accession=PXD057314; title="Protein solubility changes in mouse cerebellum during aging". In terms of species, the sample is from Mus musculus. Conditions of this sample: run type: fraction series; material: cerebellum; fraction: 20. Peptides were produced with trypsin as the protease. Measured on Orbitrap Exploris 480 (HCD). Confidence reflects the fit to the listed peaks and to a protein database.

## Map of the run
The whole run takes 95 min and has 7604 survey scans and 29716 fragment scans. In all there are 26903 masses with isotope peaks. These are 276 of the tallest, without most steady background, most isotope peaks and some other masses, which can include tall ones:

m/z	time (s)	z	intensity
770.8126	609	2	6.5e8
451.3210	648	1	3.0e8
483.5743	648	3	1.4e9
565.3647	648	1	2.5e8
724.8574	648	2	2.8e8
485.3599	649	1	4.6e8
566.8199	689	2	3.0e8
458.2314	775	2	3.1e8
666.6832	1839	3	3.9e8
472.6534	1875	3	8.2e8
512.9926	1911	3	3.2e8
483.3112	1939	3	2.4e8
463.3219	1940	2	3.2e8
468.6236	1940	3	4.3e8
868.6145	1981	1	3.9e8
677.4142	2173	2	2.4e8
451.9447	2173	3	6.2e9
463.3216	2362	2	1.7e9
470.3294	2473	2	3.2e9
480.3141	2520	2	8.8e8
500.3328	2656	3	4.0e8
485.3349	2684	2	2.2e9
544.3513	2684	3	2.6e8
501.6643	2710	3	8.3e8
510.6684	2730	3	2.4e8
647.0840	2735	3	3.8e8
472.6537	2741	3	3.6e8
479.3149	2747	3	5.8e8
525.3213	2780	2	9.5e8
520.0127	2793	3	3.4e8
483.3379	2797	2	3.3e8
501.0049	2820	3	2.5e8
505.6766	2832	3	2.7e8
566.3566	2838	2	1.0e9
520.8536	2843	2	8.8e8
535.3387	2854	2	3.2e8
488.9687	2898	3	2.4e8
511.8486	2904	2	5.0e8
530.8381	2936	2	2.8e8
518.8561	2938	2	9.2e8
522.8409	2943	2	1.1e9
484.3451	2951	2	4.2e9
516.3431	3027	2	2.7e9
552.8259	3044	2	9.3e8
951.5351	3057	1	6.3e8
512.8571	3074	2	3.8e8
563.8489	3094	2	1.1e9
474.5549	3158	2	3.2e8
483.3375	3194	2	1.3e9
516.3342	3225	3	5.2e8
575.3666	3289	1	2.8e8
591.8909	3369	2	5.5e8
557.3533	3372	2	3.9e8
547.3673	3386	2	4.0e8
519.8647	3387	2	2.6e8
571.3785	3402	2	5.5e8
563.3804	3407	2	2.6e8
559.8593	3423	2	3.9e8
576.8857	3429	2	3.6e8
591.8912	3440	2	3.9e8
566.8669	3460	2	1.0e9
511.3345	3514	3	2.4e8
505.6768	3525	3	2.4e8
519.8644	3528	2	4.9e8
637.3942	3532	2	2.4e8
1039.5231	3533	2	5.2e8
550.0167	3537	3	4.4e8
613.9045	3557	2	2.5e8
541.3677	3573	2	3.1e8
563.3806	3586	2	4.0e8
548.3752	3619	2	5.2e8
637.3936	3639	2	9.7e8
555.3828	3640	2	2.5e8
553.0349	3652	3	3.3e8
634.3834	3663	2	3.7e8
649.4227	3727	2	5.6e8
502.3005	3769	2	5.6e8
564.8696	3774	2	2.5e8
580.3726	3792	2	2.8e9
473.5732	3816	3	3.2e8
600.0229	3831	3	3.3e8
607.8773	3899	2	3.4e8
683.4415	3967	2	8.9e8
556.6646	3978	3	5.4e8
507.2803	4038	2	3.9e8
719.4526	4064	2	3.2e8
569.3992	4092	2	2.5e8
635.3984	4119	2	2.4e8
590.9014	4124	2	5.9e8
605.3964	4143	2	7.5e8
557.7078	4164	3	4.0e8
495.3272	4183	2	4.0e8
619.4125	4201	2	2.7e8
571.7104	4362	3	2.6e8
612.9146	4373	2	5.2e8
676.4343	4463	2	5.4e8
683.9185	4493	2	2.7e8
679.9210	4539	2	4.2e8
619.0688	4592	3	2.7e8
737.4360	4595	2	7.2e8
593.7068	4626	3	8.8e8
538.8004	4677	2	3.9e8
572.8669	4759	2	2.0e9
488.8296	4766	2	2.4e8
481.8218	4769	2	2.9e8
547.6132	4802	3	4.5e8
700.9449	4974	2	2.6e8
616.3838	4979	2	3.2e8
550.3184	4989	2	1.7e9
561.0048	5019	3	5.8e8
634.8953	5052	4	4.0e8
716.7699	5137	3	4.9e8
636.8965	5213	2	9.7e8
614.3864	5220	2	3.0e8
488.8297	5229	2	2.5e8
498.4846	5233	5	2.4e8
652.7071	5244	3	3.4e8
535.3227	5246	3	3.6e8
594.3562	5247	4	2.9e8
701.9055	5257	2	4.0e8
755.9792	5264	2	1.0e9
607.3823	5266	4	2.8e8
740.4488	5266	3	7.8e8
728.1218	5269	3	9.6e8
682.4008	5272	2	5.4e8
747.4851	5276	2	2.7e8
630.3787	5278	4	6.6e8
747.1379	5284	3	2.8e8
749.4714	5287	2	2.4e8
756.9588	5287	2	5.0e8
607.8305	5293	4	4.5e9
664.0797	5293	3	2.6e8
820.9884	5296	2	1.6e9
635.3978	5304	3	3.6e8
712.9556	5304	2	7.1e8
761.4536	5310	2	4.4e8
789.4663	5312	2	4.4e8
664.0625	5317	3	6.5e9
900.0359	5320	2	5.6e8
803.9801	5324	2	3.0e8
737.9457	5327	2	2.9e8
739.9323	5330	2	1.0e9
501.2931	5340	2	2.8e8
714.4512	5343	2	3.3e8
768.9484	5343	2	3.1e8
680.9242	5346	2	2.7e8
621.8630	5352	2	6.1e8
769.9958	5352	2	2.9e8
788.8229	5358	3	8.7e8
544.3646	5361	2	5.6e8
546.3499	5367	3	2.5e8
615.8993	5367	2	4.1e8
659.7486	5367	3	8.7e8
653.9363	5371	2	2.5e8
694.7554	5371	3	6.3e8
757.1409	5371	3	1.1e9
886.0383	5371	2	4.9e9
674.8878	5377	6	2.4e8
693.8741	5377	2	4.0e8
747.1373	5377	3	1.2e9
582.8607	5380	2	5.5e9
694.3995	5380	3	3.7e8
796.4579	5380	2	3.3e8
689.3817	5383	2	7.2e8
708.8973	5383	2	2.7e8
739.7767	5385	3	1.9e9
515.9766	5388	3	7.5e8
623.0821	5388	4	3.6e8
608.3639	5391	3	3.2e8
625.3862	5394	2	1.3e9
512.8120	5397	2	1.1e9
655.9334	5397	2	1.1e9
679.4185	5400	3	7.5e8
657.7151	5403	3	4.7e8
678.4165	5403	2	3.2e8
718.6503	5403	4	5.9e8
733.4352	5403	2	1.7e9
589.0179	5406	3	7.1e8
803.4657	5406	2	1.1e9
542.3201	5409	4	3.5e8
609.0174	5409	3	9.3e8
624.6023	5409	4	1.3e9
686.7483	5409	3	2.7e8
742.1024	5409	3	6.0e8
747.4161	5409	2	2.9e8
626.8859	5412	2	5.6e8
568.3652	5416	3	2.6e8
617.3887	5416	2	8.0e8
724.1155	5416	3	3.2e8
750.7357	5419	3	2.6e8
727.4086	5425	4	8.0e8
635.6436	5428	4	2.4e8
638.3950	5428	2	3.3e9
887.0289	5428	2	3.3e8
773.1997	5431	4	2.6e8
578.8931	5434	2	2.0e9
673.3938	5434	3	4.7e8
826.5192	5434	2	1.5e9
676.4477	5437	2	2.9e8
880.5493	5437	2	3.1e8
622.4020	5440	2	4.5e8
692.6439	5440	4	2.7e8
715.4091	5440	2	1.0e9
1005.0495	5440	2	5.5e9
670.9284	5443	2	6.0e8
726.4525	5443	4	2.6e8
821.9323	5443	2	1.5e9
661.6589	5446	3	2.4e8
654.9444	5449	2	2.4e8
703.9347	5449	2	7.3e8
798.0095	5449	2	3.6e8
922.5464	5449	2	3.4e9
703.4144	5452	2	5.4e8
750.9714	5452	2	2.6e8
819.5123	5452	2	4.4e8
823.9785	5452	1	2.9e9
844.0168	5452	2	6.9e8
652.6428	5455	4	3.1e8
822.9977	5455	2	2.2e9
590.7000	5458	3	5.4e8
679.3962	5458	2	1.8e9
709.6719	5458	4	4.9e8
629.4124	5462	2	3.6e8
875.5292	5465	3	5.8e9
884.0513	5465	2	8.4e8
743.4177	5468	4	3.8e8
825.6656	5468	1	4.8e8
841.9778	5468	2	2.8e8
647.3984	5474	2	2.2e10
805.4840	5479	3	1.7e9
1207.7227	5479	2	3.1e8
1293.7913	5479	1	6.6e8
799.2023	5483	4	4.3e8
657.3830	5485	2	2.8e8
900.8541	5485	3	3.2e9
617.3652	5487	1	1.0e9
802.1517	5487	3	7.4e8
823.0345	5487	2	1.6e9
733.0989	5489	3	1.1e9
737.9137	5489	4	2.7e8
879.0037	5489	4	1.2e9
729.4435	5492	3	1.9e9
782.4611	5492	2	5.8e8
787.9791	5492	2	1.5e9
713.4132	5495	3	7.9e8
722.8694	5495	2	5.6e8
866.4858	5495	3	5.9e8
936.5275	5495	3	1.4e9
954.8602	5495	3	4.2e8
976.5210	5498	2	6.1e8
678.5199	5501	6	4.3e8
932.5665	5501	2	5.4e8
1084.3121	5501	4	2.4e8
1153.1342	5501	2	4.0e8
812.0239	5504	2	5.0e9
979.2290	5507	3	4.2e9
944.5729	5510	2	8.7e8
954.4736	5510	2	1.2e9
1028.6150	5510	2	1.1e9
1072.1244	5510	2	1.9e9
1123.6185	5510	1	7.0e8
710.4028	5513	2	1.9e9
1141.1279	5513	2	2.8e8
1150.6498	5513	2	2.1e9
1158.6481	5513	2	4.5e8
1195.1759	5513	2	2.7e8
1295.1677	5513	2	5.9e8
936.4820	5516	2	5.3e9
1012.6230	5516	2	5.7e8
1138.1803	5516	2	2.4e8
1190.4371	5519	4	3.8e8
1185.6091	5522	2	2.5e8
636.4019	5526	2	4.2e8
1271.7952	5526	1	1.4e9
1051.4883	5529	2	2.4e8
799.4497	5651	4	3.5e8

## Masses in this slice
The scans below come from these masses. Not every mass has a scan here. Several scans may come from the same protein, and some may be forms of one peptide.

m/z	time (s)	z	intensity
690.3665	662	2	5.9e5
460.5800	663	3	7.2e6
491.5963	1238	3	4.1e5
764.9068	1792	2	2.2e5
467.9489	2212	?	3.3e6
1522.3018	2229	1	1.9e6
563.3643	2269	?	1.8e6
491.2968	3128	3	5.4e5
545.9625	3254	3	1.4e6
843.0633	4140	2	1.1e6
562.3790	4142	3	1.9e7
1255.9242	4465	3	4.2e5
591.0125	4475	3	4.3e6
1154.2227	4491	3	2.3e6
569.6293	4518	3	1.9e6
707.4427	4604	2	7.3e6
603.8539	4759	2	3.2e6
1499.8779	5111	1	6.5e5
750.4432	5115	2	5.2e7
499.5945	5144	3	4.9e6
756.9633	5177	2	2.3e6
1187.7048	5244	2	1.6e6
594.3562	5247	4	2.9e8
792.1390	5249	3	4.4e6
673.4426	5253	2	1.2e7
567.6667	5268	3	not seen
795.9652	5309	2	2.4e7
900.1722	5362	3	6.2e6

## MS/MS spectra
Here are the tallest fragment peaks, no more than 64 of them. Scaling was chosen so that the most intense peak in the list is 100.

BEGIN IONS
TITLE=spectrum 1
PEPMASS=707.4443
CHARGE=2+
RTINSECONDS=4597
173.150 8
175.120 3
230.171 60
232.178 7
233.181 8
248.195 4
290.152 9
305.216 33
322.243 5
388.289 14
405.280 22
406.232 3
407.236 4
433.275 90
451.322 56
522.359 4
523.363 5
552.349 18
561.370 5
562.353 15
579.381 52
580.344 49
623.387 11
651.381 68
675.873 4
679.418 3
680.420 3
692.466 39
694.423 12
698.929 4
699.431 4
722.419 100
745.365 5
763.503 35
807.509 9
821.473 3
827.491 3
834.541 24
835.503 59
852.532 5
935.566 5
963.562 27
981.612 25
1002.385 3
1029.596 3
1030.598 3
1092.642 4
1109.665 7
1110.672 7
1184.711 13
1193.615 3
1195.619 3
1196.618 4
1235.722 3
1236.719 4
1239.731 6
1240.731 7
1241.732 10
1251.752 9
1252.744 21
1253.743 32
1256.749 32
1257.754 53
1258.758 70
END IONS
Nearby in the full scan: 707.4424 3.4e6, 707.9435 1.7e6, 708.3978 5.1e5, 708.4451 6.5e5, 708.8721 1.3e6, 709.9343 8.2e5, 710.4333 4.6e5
Fragment ions: 451.322 y1, 579.381 y2, 692.466 y3, 763.503 y4, 834.541 y5, 981.612 y6, 433.275 b1, 580.344 b2, 651.381 b3, 722.419 b4, 835.503 b5, 963.562 b6, 561.370 y2-H2O, 562.353 y2-NH3, 405.280 a1, 552.349 a2, 623.387 a3, 694.423 a4, 807.509 a5, 935.566 a6, 698.929 p-NH3 2+, 290.152 int FAA, 305.216 whole tag, 699.431 p-NH3 2+ iso1
Putative peptide: [TMTpro]-QFAAIQK[TMTpro]
Posterior probability: 0.99
Protein: Ubiquitin conjugation factor E4 A (Ube4a, E9Q735)

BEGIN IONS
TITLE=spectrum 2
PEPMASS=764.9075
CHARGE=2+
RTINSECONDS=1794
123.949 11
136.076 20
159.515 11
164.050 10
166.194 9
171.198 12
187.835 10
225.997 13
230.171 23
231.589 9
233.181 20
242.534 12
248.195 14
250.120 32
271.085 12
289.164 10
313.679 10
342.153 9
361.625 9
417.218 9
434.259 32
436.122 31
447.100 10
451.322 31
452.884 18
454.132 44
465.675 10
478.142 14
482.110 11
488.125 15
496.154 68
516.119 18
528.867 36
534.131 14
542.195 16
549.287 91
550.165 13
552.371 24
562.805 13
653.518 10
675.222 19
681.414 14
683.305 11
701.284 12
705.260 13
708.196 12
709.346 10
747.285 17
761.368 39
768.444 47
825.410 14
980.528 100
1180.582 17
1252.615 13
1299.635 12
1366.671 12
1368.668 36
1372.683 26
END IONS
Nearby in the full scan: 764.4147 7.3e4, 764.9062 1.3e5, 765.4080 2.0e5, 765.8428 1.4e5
Fragment ions: 451.322 y1, 552.371 y2, 681.414 y3, 768.444 y4, 980.528 y6, 434.259 b1, 549.287 b2, 761.368 b4
Putative peptide: [TMTpro]-EDPDSETK[TMTpro]
Posterior probability: 0.90
Protein: Protein 4.1 (Epb41, P48193)

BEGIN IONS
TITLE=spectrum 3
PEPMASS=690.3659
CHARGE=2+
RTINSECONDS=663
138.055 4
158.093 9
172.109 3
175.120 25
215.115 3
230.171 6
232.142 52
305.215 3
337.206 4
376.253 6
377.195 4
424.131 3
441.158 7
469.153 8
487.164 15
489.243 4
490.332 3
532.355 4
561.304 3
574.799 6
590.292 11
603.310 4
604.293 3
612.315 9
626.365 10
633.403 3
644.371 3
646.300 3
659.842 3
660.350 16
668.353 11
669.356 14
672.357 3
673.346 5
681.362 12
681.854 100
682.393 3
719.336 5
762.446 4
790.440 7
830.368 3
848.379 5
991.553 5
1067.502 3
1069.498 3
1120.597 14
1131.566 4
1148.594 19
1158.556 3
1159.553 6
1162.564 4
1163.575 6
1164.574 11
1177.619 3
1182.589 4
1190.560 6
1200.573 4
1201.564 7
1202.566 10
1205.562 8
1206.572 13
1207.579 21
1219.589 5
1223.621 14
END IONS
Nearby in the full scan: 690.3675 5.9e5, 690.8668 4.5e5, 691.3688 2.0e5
Fragment ions: 175.120 y1, 232.142 y2, 489.243 y5, 590.292 y6, 719.336 y7, 848.379 y8, 376.253 b1, 532.355 b2, 790.440 b4, 1148.594 b8, 574.799 b8 2+, 603.310 b9 2+, 158.093 y1-NH3, 215.115 y2-NH3, 830.368 y8-H2O, 644.371 b3-NH3, 1131.566 b8-NH3, 633.403 a3, 762.446 a4, 1120.597 a8, 681.362 p-H2O 2+, 681.854 p-NH3 2+, 305.215 whole tag
Putative peptide: [TMTpro]-AREETGAEGR
Posterior probability: 0.99
Protein: Acetyl-coenzyme A synthetase, cytoplasmic (Acss2, Q9QXG4)

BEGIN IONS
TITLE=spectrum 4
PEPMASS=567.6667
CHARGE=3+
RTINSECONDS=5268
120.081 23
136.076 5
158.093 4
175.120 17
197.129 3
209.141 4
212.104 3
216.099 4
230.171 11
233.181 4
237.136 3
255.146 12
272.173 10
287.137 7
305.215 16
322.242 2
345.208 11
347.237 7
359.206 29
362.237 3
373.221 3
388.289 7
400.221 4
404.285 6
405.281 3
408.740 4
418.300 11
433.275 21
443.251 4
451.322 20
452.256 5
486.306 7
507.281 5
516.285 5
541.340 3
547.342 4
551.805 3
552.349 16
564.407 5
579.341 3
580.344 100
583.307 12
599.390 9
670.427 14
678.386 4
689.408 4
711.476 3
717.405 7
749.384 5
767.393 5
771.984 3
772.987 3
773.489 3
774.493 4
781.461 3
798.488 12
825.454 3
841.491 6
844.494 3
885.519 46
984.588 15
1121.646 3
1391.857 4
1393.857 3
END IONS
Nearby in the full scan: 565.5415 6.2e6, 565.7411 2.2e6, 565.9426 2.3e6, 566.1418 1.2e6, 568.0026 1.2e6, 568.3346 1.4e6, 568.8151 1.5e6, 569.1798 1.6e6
Fragment ions: 175.120 y1, 272.173 y2, 373.221 y3, 486.306 y4, 599.390 y5, 670.427 y6, 798.488 y7, 885.519 y8, 984.588 y9, 1121.646 y10, 362.237 b1, 433.275 b2, 580.344 b3, 717.405 b4, 359.206 b4 2+, 408.740 b5 2+, 452.256 b6 2+, 516.285 b7 2+, 551.805 b8 2+, 158.093 y1-NH3, 255.146 y2-NH3, 781.461 y7-NH3, 443.251 b6-H2O 2+, 507.281 b7-H2O 2+, 405.281 a2, 552.349 a3, 689.408 a4, 209.141 int HV-CO, 216.099 int SQ, 237.136 int HV, 287.137 int SQA, 400.221 int SQAI, 120.081 imm. F, 305.215 whole tag
Putative peptide: [TMTpro]-GAFHVSQAILTPR
Posterior probability: 0.99
Protein: PI-PLC X domain-containing protein 2 (Plcxd2, B2RXA1)

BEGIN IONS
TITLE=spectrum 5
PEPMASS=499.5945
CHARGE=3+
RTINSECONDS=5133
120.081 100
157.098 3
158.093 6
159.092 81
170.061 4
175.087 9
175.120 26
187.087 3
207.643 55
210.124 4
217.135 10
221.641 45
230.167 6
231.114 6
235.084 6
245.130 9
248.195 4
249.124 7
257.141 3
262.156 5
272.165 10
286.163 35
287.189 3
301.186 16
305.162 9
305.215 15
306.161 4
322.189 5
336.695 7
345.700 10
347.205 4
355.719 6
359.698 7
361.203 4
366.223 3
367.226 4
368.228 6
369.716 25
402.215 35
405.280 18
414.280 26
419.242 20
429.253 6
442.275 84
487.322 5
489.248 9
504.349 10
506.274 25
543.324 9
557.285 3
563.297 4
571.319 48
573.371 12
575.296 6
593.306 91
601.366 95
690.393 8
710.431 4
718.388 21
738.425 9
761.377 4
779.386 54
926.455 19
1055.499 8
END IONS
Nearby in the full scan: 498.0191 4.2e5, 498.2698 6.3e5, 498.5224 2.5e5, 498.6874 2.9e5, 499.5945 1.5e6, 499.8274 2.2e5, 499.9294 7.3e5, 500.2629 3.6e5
Fragment ions: 175.120 y1, 322.189 y2, 419.242 y3, 210.124 y3 2+, 506.274 y4, 593.306 y5, 779.386 y6, 926.455 y7, 1055.499 y8, 442.275 b1, 221.641 b1 2+, 571.319 b2, 286.163 b2 2+, 718.388 b3, 359.698 b3 2+, 158.093 y1-NH3, 305.162 y2-NH3, 402.215 y3-NH3, 489.248 y4-NH3, 245.130 y4-NH3 2+, 575.296 y5-H2O, 761.377 y6-H2O, 414.280 a1, 543.324 a2, 690.393 a3, 120.081 imm. F, 159.092 imm. W, 305.215 whole tag
Putative peptide: [TMTpro]-HEFWSSPFR
Posterior probability: 0.99
Protein: Growth/differentiation factor 10 (Gdf10, P97737)

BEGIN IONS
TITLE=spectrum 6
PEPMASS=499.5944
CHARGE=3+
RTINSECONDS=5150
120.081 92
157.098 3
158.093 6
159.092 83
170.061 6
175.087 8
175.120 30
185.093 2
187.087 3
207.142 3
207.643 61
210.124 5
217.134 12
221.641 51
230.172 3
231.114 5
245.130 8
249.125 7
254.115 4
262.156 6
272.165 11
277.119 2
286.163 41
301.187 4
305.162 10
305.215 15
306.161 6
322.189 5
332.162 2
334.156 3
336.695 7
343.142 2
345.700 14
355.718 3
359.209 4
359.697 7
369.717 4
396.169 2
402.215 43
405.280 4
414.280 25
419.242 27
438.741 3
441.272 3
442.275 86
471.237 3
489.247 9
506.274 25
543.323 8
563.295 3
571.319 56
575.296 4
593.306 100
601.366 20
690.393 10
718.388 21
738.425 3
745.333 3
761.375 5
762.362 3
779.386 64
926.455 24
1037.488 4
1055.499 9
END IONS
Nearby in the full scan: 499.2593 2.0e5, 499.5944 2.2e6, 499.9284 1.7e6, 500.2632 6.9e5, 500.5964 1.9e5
The same precursor as scan 5 and at about the same time. The peaks in common include that scan's y2, y3, y3 2+, y4, y5, y6, y7 and y8.
Fragment ions: 175.120 y1, 322.189 y2, 419.242 y3, 210.124 y3 2+, 506.274 y4, 593.306 y5, 779.386 y6, 926.455 y7, 1055.499 y8, 442.275 b1, 221.641 b1 2+, 571.319 b2, 286.163 b2 2+, 718.388 b3, 359.697 b3 2+, 158.093 y1-NH3, 305.162 y2-NH3, 402.215 y3-NH3, 489.247 y4-NH3, 245.130 y4-NH3 2+, 575.296 y5-H2O, 761.375 y6-H2O, 762.362 y6-NH3, 1037.488 y8-H2O, 414.280 a1, 543.323 a2, 690.393 a3, 157.098 int SP-CO, 185.093 int SP, 249.125 int EF-CO, 277.119 int EF, 306.161 int FW-CO, 332.162 int SPF, 334.156 int FW, 120.081 imm. F, 159.092 imm. W, 305.215 whole tag
Putative peptide: [TMTpro]-HEFWSSPFR
Posterior probability: 0.99
Protein: Growth/differentiation factor 10 (Gdf10, P97737)

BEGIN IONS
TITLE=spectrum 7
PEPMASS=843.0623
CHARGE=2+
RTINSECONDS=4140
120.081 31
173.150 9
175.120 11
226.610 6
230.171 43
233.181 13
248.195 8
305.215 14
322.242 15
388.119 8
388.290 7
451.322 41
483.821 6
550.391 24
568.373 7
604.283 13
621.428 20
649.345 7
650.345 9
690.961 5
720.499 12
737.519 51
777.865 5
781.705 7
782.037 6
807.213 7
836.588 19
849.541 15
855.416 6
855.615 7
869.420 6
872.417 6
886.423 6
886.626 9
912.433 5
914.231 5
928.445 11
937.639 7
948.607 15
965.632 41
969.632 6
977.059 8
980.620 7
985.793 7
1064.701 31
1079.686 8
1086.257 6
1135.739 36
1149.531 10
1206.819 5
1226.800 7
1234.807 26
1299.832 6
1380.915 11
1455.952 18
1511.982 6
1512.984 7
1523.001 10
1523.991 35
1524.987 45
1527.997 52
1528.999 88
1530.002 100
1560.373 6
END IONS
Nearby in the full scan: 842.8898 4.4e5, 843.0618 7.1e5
Fragment ions: 451.322 y1, 550.391 y2, 621.428 y3, 720.499 y4, 849.541 y5, 948.607 y6, 737.519 b1, 836.588 b2, 965.632 b3, 1064.701 b4, 1135.739 b5, 568.373 b5 2+, 1234.807 b6, 937.639 a3, 1206.819 a6, 305.215 whole tag
Putative peptide: [TMTpro]-K[TMTpro]VEVAVK[TMTpro]
Posterior probability: 0.99
Protein: Acetoacetyl-CoA synthetase (Aacs, Q9D2R0)

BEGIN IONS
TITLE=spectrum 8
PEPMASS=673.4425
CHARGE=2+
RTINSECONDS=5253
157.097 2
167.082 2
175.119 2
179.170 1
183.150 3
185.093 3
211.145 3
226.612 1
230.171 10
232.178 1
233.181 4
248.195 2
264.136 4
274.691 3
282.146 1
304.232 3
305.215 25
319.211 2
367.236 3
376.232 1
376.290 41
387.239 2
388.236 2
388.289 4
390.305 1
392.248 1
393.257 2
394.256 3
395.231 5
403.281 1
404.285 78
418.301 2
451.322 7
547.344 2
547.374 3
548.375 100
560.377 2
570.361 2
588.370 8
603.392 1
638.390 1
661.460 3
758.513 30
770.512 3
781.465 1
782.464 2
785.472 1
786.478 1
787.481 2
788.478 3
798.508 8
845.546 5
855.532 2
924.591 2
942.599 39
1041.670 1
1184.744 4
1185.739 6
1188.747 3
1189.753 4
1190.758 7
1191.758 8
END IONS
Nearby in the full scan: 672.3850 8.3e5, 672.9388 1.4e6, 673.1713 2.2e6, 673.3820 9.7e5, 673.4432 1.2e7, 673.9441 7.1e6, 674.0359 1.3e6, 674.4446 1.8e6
Fragment ions: 451.322 y1, 548.375 y2, 661.460 y3, 758.513 y4, 845.546 y5, 942.599 y6, 404.285 b1, 588.370 b3, 798.508 b5, 924.591 y6-H2O, 570.361 b3-H2O, 376.290 a1, 560.377 a3, 770.512 a5, 157.097 int PS-CO, 167.082 int PS-H2O, 183.150 int PL-CO, 185.093 int PS, 211.145 int PL, 264.136 int PSP-H2O, 282.146 int PSP, 395.231 int PSPL, 305.215 whole tag
Putative peptide: [TMTpro]-VPSPLPK[TMTpro]
Posterior probability: 0.99
Protein: Ubiquitin-associated domain-containing protein 1 (Ubac1, Q8VDI7)

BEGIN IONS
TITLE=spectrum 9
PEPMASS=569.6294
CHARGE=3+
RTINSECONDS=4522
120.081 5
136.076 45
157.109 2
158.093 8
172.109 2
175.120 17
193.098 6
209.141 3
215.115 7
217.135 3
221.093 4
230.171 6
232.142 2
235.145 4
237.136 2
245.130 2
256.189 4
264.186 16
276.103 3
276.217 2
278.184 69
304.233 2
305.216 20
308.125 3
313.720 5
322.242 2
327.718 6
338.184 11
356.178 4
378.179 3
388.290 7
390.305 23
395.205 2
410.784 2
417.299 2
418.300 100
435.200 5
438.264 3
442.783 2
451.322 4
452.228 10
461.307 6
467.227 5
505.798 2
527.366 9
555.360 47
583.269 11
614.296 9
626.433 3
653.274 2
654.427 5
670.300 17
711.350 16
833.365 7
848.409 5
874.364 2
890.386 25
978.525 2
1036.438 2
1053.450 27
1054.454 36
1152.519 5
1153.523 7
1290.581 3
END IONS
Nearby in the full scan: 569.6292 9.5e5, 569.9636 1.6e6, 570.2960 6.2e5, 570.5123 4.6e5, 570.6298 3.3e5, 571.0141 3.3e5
Fragment ions: 175.120 y1, 232.142 y2, 395.205 y3, 452.228 y4, 583.269 y5, 670.300 y6, 833.365 y7, 890.386 y8, 1053.450 y9, 1152.519 y10, 418.300 b1, 555.360 b2, 278.184 b2 2+, 654.427 b3, 327.718 b3 2+, 157.109 y1-H2O, 158.093 y1-NH3, 215.115 y2-NH3, 378.179 y3-NH3, 435.200 y4-NH3, 653.274 y6-NH3, 390.305 a1, 527.366 a2, 626.433 a3, 193.098 int YG-CO, 209.141 int HV-CO, 221.093 int YG, 237.136 int HV, 276.103 int SMG, 308.125 int GYS, 136.076 imm. Y, 305.216 whole tag
Putative peptide: [TMTpro]-IHVYGYSMGYGR
Posterior probability: 0.99
Protein: 14 kDa phosphohistidine phosphatase (Phpt1, Q9DAK9)

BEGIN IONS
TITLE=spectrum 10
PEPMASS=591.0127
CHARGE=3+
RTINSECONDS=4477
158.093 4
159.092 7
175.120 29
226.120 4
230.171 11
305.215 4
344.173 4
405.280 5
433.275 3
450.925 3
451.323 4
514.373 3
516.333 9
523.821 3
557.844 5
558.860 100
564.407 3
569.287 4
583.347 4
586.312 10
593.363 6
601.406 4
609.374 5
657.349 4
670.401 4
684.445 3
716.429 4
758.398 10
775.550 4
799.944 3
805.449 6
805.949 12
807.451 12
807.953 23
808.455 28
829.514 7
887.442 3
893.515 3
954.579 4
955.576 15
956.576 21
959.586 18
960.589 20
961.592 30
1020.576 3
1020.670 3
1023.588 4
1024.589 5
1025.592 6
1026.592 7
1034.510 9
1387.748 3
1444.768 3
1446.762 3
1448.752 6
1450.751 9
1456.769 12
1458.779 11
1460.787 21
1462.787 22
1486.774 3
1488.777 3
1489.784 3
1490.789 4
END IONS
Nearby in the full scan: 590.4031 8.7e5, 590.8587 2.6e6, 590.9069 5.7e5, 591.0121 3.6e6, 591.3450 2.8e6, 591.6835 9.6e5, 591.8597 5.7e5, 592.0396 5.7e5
Fragment ions: 175.120 y1, 586.312 y5, 657.349 y6, 758.398 y7, 887.442 y8, 1034.510 y9, 557.844 b4 2+, 593.363 b5 2+, 670.401 b7 2+, 158.093 y1-NH3, 344.173 y2-NH3, 569.287 y5-NH3, 159.092 imm. W, 305.215 whole tag
Putative peptide: [TMTpro]-K[TMTpro]FETAPGAWR
Posterior probability: 0.99
Protein: Ubiquitin-associated protein 2-like (Ubap2l, Q80X50)

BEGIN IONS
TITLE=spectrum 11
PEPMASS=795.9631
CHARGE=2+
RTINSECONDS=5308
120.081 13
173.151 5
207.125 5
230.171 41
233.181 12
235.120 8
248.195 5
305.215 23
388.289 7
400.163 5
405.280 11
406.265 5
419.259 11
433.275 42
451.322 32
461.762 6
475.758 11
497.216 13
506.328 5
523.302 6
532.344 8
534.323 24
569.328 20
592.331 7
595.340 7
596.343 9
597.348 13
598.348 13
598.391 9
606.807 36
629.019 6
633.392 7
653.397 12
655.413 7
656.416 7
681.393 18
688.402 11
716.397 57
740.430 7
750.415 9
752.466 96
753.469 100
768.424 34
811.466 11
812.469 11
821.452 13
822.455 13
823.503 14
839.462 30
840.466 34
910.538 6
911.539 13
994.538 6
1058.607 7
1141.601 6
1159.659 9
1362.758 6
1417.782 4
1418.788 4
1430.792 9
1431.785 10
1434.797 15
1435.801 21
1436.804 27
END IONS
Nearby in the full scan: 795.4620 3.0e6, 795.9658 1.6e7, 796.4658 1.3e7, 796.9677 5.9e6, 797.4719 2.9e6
Fragment ions: 451.322 y1, 598.391 y2, 655.413 y3, 752.466 y4, 823.503 y5, 910.538 y6, 433.275 b1, 534.323 b2, 681.393 b3, 768.424 b4, 839.462 b5, 750.415 b4-H2O, 821.452 b5-H2O, 405.280 a1, 506.328 a2, 653.397 a3, 740.430 a4, 811.466 a5, 120.081 imm. F, 305.215 whole tag, 812.469 a5 iso1, 822.455 b5-H2O iso1
Putative peptide: [TMTpro]-QTFSAPGFK[TMTpro]
Posterior probability: 0.99
Protein: Autophagy-related protein 16-1 (Atg16l1, Q8C0J2)

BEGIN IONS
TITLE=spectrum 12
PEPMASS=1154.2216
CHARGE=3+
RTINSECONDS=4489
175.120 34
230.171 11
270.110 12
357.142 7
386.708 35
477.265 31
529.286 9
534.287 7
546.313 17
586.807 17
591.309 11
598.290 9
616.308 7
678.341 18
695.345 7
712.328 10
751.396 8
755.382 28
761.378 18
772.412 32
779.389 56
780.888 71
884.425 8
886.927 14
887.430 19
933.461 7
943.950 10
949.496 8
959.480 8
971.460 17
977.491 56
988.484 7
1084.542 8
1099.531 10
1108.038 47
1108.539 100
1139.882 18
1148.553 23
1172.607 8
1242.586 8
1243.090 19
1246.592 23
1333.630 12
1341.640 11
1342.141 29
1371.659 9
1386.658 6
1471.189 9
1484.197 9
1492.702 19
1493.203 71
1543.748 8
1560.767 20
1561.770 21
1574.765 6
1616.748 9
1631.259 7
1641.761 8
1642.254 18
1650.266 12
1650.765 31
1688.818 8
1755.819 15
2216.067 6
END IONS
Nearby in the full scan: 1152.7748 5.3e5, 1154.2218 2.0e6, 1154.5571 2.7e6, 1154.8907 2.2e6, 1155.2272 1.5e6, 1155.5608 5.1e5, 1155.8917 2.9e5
Fragment ions: 175.120 y1, 546.313 y4, 772.412 y6, 386.708 y6 2+, 988.484 y8, 1172.607 y10, 586.807 y10 2+, 1560.767 y14, 780.888 y14 2+, 886.927 y16 2+, 943.950 y17 2+, 1108.038 y20 2+, 1242.586 y23 2+, 1341.640 y25 2+, 1492.702 y29 2+, 477.265 b2, 534.287 b3, 591.309 b4, 678.341 b5, 779.389 b6, 977.491 b8, 1246.592 b11, 1333.630 b12, 1574.765 b14, 1688.818 b15, 529.286 y4-NH3, 755.382 y6-NH3, 884.425 y7-NH3, 971.460 y8-NH3, 1084.542 y9-NH3, 1371.659 y12-NH3, 1543.748 y14-NH3, 1755.819 y16-NH3, 1099.531 y20-NH3 2+, 1484.197 y29-NH3 2+, 761.378 b6-H2O, 959.480 b8-H2O, 751.396 a6, 949.496 a8, 1148.553 p-NH3 3+, 270.110 int PGD, 357.142 int PGDS, 598.290 int PGDSLQ, 887.430 y16 2+ iso1, 1108.539 y20 2+ iso1, 1243.090 y23 2+ iso1, 1342.141 y25 2+ iso1, 1561.770 y14 iso1
Putative peptide: [TMTpro]-GDGGSTPTPGDSLQNPDTASEALSEPESQRR
Posterior probability: 0.99
Protein: Mitoguardin 2 (Miga2, Q8BK03)

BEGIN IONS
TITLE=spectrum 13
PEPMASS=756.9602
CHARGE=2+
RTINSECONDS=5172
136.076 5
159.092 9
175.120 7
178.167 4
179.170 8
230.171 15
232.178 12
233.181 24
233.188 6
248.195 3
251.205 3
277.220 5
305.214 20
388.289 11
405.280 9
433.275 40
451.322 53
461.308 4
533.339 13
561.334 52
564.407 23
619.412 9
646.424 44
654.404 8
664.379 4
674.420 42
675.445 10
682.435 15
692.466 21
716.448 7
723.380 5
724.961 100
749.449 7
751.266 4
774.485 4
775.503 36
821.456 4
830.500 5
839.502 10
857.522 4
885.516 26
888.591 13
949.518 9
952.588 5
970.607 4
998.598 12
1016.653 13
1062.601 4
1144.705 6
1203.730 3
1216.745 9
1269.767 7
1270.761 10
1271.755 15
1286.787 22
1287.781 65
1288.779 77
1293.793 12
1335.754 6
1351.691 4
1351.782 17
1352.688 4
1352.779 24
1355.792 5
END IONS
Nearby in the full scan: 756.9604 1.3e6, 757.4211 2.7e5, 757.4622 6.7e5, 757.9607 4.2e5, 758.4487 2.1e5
Fragment ions: 451.322 y1, 564.407 y2, 692.466 y3, 839.502 y4, 952.588 y5, 433.275 b1, 561.334 b2, 674.420 b3, 821.456 b4, 949.518 b5, 1062.601 b6, 675.445 y3-NH3, 775.503 y4-CH4SO, 888.591 y5-CH4SO, 1016.653 y6-CH4SO, 885.516 b5-CH4SO, 998.598 b6-CH4SO, 405.280 a1, 533.339 a2, 646.424 a3, 724.961 p-CH4SO 2+, 305.214 whole tag
Putative peptide: [TMTpro]-QQIM[Oxidation]QLK[TMTpro]
Posterior probability: 0.99
Protein: Glypican-1 (Gpc1, Q9QZF2)

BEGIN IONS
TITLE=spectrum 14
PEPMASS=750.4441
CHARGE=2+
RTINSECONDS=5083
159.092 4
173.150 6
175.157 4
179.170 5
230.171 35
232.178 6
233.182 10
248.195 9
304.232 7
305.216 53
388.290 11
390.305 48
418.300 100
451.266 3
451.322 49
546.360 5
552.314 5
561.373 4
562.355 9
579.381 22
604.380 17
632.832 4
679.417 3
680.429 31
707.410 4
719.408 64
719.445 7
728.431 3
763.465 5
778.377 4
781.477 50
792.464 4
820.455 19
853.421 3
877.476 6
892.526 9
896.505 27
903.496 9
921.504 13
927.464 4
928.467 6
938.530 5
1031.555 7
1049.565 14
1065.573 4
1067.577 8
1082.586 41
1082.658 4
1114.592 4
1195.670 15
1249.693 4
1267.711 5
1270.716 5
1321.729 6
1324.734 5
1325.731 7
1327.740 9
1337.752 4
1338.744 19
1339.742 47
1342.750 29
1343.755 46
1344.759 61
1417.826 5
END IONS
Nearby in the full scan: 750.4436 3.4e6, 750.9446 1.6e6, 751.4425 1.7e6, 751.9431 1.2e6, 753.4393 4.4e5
Fragment ions: 451.322 y1, 579.381 y2, 680.429 y3, 781.477 y4, 896.505 y5, 1082.586 y6, 418.300 b1, 604.380 b2, 719.408 b3, 820.455 b4, 921.504 b5, 1049.565 b6, 561.373 y2-H2O, 562.355 y2-NH3, 763.465 y4-H2O, 903.496 b5-H2O, 1031.555 b6-H2O, 390.305 a1, 792.464 a4, 159.092 imm. W, 305.216 whole tag
Putative peptide: [TMTpro]-IWDTTQK[TMTpro]
Posterior probability: 0.99
Protein: WD repeat-containing protein 1 (Wdr1, O88342)

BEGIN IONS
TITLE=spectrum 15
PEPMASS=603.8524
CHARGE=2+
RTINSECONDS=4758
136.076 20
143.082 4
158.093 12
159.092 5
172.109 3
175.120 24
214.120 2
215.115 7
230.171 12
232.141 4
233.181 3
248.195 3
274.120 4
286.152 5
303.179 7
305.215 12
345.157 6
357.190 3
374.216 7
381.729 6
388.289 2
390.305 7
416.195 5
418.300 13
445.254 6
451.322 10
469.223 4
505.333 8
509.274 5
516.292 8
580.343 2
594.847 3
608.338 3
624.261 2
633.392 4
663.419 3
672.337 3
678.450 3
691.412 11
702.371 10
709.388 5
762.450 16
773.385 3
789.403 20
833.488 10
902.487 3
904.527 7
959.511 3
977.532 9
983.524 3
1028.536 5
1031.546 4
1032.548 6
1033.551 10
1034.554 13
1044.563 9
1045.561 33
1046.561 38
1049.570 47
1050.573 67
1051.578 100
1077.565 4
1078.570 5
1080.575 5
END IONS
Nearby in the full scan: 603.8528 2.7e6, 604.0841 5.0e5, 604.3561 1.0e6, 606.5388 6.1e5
Fragment ions: 175.120 y1, 232.141 y2, 303.179 y3, 374.216 y4, 445.254 y5, 516.292 y6, 702.371 y7, 789.403 y8, 418.300 b1, 505.333 b2, 691.412 b3, 762.450 b4, 833.488 b5, 904.527 b6, 158.093 y1-NH3, 215.115 y2-NH3, 286.152 y3-NH3, 357.190 y4-NH3, 390.305 a1, 663.419 a3, 594.847 p-H2O 2+, 214.120 int AAA, 345.157 int SWA, 416.195 int SWAA, 159.092 imm. W, 305.215 whole tag
Putative peptide: [TMTpro]-LSWAAAAGR
Posterior probability: 0.99
Protein: Ubiquitin carboxyl-terminal hydrolase 24 (Usp24, B1AY13)

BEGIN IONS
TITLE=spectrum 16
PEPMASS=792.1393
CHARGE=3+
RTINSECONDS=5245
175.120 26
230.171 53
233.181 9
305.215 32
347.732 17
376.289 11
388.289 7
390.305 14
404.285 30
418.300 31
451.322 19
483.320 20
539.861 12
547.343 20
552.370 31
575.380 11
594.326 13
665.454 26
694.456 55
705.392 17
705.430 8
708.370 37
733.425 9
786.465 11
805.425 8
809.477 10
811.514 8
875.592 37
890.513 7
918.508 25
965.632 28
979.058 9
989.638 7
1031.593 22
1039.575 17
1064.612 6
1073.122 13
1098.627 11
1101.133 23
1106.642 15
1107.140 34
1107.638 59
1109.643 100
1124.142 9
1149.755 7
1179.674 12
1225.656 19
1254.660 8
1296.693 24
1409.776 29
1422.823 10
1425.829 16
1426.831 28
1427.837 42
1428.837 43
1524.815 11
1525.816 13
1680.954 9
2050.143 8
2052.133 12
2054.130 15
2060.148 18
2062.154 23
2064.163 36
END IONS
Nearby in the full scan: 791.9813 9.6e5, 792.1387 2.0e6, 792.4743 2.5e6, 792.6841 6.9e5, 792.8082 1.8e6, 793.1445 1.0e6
Fragment ions: 175.120 y1, 694.456 y3, 347.732 y3 2+, 809.477 y4, 1039.575 y6, 1225.656 y7, 1296.693 y8, 1409.776 y9, 705.392 y9 2+, 1524.815 y10, 979.058 y11 2+, 418.300 b1, 965.632 b3, 483.320 b3 2+, 539.861 b4 2+, 1149.755 b5, 575.380 b5 2+, 1680.954 b9, 390.305 a1, 786.465 p-NH3 3+, 305.215 whole tag, 1525.816 y10 iso1
Putative peptide: [TMTpro]-IK[TMTpro]DIAWTEDSK[TMTpro]R
Posterior probability: 0.99
Protein: WD repeat-containing protein 1 (Wdr1, O88342)

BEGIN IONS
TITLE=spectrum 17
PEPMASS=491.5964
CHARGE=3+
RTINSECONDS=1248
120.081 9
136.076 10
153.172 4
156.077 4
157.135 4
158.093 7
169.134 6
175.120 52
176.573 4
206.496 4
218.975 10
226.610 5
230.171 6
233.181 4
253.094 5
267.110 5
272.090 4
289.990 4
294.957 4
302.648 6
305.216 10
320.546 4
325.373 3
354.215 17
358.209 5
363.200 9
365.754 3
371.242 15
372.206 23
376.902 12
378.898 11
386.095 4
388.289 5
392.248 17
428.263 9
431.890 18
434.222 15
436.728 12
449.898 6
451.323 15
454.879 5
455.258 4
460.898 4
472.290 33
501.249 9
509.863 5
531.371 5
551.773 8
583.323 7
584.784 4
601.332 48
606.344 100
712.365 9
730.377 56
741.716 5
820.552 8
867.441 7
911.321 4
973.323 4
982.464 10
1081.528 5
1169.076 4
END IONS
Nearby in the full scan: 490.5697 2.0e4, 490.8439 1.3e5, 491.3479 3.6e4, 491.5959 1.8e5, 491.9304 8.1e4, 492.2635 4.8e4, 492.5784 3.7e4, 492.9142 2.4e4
Fragment ions: 175.120 y1, 371.242 y3, 472.290 y4, 601.332 y5, 730.377 y6, 867.441 y7, 434.222 y7 2+, 982.464 y8, 1081.528 y9, 392.248 b1, 606.344 b3, 372.206 b4 2+, 436.728 b5 2+, 501.249 b6 2+, 551.773 b7 2+, 158.093 y1-NH3, 354.215 y3-NH3, 583.323 y5-H2O, 712.365 y6-H2O, 363.200 b4-H2O 2+, 253.094 int DH, 267.110 int HE, 305.216 whole tag
Putative peptide: [TMTpro]-SVDHEETPVR
Posterior probability: 0.99
Protein: Discoidin, CUB and LCCL domain-containing protein 2 (Dcbld2, Q91ZV3)

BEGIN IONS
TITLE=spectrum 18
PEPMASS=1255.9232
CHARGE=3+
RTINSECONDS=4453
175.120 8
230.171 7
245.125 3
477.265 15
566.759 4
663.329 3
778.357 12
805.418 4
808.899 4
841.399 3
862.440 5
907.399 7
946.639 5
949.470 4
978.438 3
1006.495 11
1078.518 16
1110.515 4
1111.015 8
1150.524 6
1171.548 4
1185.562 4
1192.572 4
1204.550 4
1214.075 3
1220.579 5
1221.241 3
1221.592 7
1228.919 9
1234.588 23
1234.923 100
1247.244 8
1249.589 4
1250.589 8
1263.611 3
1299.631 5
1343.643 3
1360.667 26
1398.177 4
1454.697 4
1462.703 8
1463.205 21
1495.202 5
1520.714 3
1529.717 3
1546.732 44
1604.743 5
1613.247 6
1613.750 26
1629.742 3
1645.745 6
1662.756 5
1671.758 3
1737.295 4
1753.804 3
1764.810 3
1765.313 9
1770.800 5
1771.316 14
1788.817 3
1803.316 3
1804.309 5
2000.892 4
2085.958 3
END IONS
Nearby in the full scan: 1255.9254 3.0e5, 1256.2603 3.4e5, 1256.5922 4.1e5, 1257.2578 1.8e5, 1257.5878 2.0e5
Fragment ions: 175.120 y1, 805.418 y9, 862.440 y10, 949.470 y11, 1006.495 y12, 1192.572 y13, 1263.611 y14, 1360.667 y15, 1546.732 y17, 2085.958 y22, 1185.562 y25 2+, 477.265 b2, 663.329 b4, 778.357 b5, 907.399 b6, 978.438 b7, 1150.524 b9, 1249.589 b10, 1110.515 b19 2+, 245.125 y2-NH3, 1343.643 y15-NH3, 1221.592 a10, 1234.588 p-CH4SO 3+, 1111.015 b19 2+ iso1
Putative peptide: [TMTpro]-GDGEDEATAVM[Oxidation]GARPAQQDGEPAWGSGAGAGVTSSR
Posterior probability: 0.99
Protein: Reticulon-1 (Rtn1, Q8K0T0)

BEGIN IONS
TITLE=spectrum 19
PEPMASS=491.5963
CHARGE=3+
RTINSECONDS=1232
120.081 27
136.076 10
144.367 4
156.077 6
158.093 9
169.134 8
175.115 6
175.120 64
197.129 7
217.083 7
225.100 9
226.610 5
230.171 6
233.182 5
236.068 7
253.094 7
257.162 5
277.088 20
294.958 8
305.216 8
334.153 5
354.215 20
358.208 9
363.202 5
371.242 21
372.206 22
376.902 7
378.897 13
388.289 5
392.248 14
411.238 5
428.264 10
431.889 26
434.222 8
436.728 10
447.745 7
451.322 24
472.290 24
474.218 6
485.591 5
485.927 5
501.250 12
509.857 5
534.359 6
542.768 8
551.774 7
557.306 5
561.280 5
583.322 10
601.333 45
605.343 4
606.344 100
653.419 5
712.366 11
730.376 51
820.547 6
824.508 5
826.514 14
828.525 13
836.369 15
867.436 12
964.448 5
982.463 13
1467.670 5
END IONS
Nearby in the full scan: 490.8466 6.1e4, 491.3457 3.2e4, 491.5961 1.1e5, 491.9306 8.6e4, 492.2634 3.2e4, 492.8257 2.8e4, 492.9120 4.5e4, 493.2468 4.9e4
The same precursor as scan 17 and at about the same time. Recurring here: scan 17's y1, y3, y4, y5, y6, y7, y7 2+ and y8.
Fragment ions: 175.120 y1, 371.242 y3, 472.290 y4, 601.333 y5, 730.376 y6, 867.436 y7, 434.222 y7 2+, 982.463 y8, 392.248 b1, 606.344 b3, 372.206 b4 2+, 436.728 b5 2+, 501.250 b6 2+, 551.774 b7 2+, 158.093 y1-NH3, 257.162 y2-NH3, 354.215 y3-NH3, 583.322 y5-H2O, 712.366 y6-H2O, 964.448 y8-H2O, 363.202 b4-H2O 2+, 542.768 b7-H2O 2+, 485.591 p-H2O 3+, 169.134 int PV-CO, 197.129 int PV, 225.100 int DH-CO, 253.094 int DH, 305.216 whole tag, 485.927 p-H2O 3+ iso1
Putative peptide: [TMTpro]-SVDHEETPVR
Posterior probability: 0.99
Protein: Discoidin, CUB and LCCL domain-containing protein 2 (Dcbld2, Q91ZV3)

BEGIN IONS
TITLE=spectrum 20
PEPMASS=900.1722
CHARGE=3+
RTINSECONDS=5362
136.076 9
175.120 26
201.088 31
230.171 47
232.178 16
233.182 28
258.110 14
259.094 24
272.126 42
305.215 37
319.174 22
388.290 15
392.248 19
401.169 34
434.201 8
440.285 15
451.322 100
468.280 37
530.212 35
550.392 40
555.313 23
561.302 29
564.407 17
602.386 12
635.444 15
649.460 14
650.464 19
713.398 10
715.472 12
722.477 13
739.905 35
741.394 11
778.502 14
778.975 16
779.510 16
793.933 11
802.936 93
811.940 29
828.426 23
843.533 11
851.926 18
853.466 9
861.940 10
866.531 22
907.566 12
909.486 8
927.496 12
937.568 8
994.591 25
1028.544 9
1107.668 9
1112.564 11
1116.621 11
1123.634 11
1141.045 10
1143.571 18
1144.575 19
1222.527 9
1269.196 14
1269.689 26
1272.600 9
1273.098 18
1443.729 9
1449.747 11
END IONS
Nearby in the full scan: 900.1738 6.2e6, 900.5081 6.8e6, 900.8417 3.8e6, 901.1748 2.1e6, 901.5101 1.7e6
Fragment ions: 451.322 y1, 564.407 y2, 635.444 y3, 722.477 y4, 866.531 y6, 937.568 y7, 994.591 y8, 1123.634 y9, 468.280 b1, 555.313 b2, 741.394 b3, 828.426 b4, 927.496 b5, 1028.544 b6, 1143.571 b7, 909.486 b5-H2O, 440.285 a1, 713.398 a3, 258.110 int EGA, 136.076 imm. Y, 305.215 whole tag, 1144.575 b7 iso1
Putative peptide: [TMTpro]-YSWSVTDK[TMTpro]EGAGSSALK[TMTpro]
Posterior probability: 0.99
Protein: Spermatid perinuclear RNA-binding protein (Strbp, Q91WM1)

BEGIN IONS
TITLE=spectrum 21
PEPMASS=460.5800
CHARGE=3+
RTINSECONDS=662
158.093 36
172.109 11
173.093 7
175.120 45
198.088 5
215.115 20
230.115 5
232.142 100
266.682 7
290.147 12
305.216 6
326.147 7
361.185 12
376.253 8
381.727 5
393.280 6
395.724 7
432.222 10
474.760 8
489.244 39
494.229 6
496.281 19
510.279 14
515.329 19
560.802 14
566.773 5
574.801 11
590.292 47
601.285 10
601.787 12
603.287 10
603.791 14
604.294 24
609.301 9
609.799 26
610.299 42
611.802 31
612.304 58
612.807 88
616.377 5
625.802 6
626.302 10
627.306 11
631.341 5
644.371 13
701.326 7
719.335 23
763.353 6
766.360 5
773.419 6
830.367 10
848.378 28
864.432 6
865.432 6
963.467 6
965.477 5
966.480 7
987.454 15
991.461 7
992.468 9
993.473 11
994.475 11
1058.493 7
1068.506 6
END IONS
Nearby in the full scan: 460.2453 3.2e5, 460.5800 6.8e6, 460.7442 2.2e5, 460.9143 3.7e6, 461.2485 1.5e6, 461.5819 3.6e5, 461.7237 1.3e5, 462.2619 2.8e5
The same neutral mass as scan 3, at another charge and at about the same time. Recurring here: scan 3's b1, b8 2+, y1, y2, y5, y6, y7 and y8.
Fragment ions: 175.120 y1, 232.142 y2, 361.185 y3, 432.222 y4, 489.244 y5, 590.292 y6, 719.335 y7, 848.378 y8, 376.253 b1, 266.682 b2 2+, 395.724 b4 2+, 474.760 b6 2+, 510.279 b7 2+, 574.801 b8 2+, 158.093 y1-NH3, 215.115 y2-NH3, 701.326 y7-H2O, 830.367 y8-H2O, 987.454 y9-NH3, 494.229 y9-NH3 2+, 515.329 b2-NH3, 644.371 b3-NH3, 773.419 b4-NH3, 230.115 int TGA, 305.216 whole tag
Putative peptide: [TMTpro]-AREETGAEGR
Posterior probability: 0.99
Protein: Acetyl-coenzyme A synthetase, cytoplasmic (Acss2, Q9QXG4)

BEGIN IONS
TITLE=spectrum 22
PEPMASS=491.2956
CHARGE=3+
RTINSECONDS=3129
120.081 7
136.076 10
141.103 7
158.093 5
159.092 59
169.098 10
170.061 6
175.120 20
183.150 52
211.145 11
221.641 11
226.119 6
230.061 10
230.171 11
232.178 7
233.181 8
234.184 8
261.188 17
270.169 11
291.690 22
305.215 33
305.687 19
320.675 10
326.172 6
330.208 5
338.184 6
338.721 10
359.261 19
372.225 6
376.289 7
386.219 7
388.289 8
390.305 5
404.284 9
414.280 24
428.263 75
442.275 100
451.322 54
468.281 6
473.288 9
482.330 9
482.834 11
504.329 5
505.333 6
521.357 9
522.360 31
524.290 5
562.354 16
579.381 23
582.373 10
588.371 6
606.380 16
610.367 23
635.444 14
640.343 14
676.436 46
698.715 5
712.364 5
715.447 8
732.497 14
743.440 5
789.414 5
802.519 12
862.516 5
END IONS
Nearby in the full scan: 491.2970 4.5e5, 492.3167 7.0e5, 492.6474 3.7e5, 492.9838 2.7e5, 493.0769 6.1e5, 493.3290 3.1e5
Fragment ions: 451.322 y1, 579.381 y2, 676.436 y3, 338.721 y3 2+, 862.516 y4, 442.275 b1, 221.641 b1 2+, 270.169 b2 2+, 610.367 b3, 305.687 b3 2+, 562.354 y2-NH3, 330.208 y3-NH3 2+, 414.280 a1, 582.373 a3, 141.103 int PA-CO, 169.098 int PA, 226.119 int PQ, 159.092 imm. W, 305.215 whole tag
Putative peptide: [TMTpro]-HPAWPQK[TMTpro]
Posterior probability: 0.95
Protein: Collagen alpha-1(XVIII) chain (Col18a1, P39061)

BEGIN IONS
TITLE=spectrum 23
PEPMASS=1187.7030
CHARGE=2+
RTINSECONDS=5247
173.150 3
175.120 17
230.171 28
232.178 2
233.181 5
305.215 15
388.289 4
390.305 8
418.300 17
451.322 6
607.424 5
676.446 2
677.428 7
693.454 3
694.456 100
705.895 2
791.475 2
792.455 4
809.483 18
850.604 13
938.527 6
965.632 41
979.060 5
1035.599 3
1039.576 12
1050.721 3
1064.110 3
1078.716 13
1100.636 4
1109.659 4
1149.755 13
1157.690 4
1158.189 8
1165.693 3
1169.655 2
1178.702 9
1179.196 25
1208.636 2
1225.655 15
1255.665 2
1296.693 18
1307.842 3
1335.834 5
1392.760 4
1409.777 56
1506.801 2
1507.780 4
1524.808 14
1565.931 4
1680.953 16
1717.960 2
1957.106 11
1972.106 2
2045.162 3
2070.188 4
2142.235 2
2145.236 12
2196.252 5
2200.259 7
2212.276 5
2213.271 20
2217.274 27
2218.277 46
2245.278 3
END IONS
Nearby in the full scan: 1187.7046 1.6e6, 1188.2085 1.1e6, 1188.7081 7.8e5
Same neutral mass as scan 16, in a different charge state and at about the same time. Recurring here: that scan's y3, y4, y6, y7, y8, y9, y10 and y11 2+.
Fragment ions: 175.120 y1, 607.424 y2, 694.456 y3, 809.483 y4, 938.527 y5, 1039.576 y6, 1225.655 y7, 1296.693 y8, 1409.777 y9, 1524.808 y10, 1957.106 y11, 979.060 y11 2+, 418.300 b1, 850.604 b2, 965.632 b3, 1078.716 b4, 1149.755 b5, 1335.834 b6, 1565.931 b8, 1680.953 b9, 676.446 y3-H2O, 677.428 y3-NH3, 791.475 y4-H2O, 792.455 y4-NH3, 1208.636 y7-NH3, 1392.760 y9-NH3, 1506.801 y10-H2O, 1507.780 y10-NH3, 390.305 a1, 1050.721 a4, 1307.842 a6, 1178.702 p-H2O 2+, 1179.196 p-NH3 2+, 305.215 whole tag
Putative peptide: [TMTpro]-IK[TMTpro]DIAWTEDSK[TMTpro]R
Posterior probability: 0.99
Protein: WD repeat-containing protein 1 (Wdr1, O88342)

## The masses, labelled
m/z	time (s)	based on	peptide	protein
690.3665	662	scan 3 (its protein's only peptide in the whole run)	[TMTpro]-AREETGAEGR	Acss2 (rests on one peptide)
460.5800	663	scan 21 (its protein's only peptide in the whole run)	[TMTpro]-AREETGAEGR	Acss2 (rests on one peptide)
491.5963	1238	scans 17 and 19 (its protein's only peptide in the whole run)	[TMTpro]-SVDHEETPVR	Dcbld2 (rests on one peptide)
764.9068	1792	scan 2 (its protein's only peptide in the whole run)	[TMTpro]-EDPDSETK[TMTpro]	Epb41 (rests on one peptide)
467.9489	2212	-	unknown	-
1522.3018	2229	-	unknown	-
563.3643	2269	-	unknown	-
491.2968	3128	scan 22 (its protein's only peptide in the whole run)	[TMTpro]-HPAWPQK[TMTpro]	Col18a1 (rests on one peptide)
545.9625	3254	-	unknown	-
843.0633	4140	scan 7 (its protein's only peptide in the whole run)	[TMTpro]-K[TMTpro]VEVAVK[TMTpro]	Aacs (rests on one peptide)
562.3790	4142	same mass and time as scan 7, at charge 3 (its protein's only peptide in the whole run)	[TMTpro]-K[TMTpro]VEVAVK[TMTpro]	Aacs (rests on one peptide)
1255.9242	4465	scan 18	[TMTpro]-GDGEDEATAVM[Oxidation]GARPAQQDGEPAWGSGAGAGVTSSR	Rtn1
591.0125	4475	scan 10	[TMTpro]-K[TMTpro]FETAPGAWR	Ubap2l
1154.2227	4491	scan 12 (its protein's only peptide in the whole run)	[TMTpro]-GDGGSTPTPGDSLQNPDTASEALSEPESQRR	Miga2 (rests on one peptide)
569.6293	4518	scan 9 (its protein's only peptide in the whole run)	[TMTpro]-IHVYGYSMGYGR	Phpt1 (rests on one peptide)
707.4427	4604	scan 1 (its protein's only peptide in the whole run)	[TMTpro]-QFAAIQK[TMTpro]	Ube4a (rests on one peptide)
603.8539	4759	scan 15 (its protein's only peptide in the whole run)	[TMTpro]-LSWAAAAGR	Usp24 (rests on one peptide)
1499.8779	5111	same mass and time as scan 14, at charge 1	[TMTpro]-IWDTTQK[TMTpro]	Wdr1
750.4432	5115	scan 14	[TMTpro]-IWDTTQK[TMTpro]	Wdr1
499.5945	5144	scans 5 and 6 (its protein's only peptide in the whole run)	[TMTpro]-HEFWSSPFR	Gdf10 (rests on one peptide)
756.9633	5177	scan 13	[TMTpro]-QQIM[Oxidation]QLK[TMTpro]	Gpc1
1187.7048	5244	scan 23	[TMTpro]-IK[TMTpro]DIAWTEDSK[TMTpro]R	Wdr1
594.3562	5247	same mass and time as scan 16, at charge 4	[TMTpro]-IK[TMTpro]DIAWTEDSK[TMTpro]R	Wdr1
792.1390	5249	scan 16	[TMTpro]-IK[TMTpro]DIAWTEDSK[TMTpro]R	Wdr1
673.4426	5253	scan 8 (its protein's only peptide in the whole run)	[TMTpro]-VPSPLPK[TMTpro]	Ubac1 (rests on one peptide)
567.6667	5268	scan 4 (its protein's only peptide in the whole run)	[TMTpro]-GAFHVSQAILTPR	Plcxd2 (rests on one peptide)
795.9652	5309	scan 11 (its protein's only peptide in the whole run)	[TMTpro]-QTFSAPGFK[TMTpro]	Atg16l1 (rests on one peptide)
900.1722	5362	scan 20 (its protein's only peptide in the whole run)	[TMTpro]-YSWSVTDK[TMTpro]EGAGSSALK[TMTpro]	Strbp (rests on one peptide)

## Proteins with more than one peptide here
- Scans 14, 16 and 23: 2 peptides of WD repeat-containing protein 1 (Wdr1, O88342). These scans cover residues 84-90 and 105-116 of its 606 residues.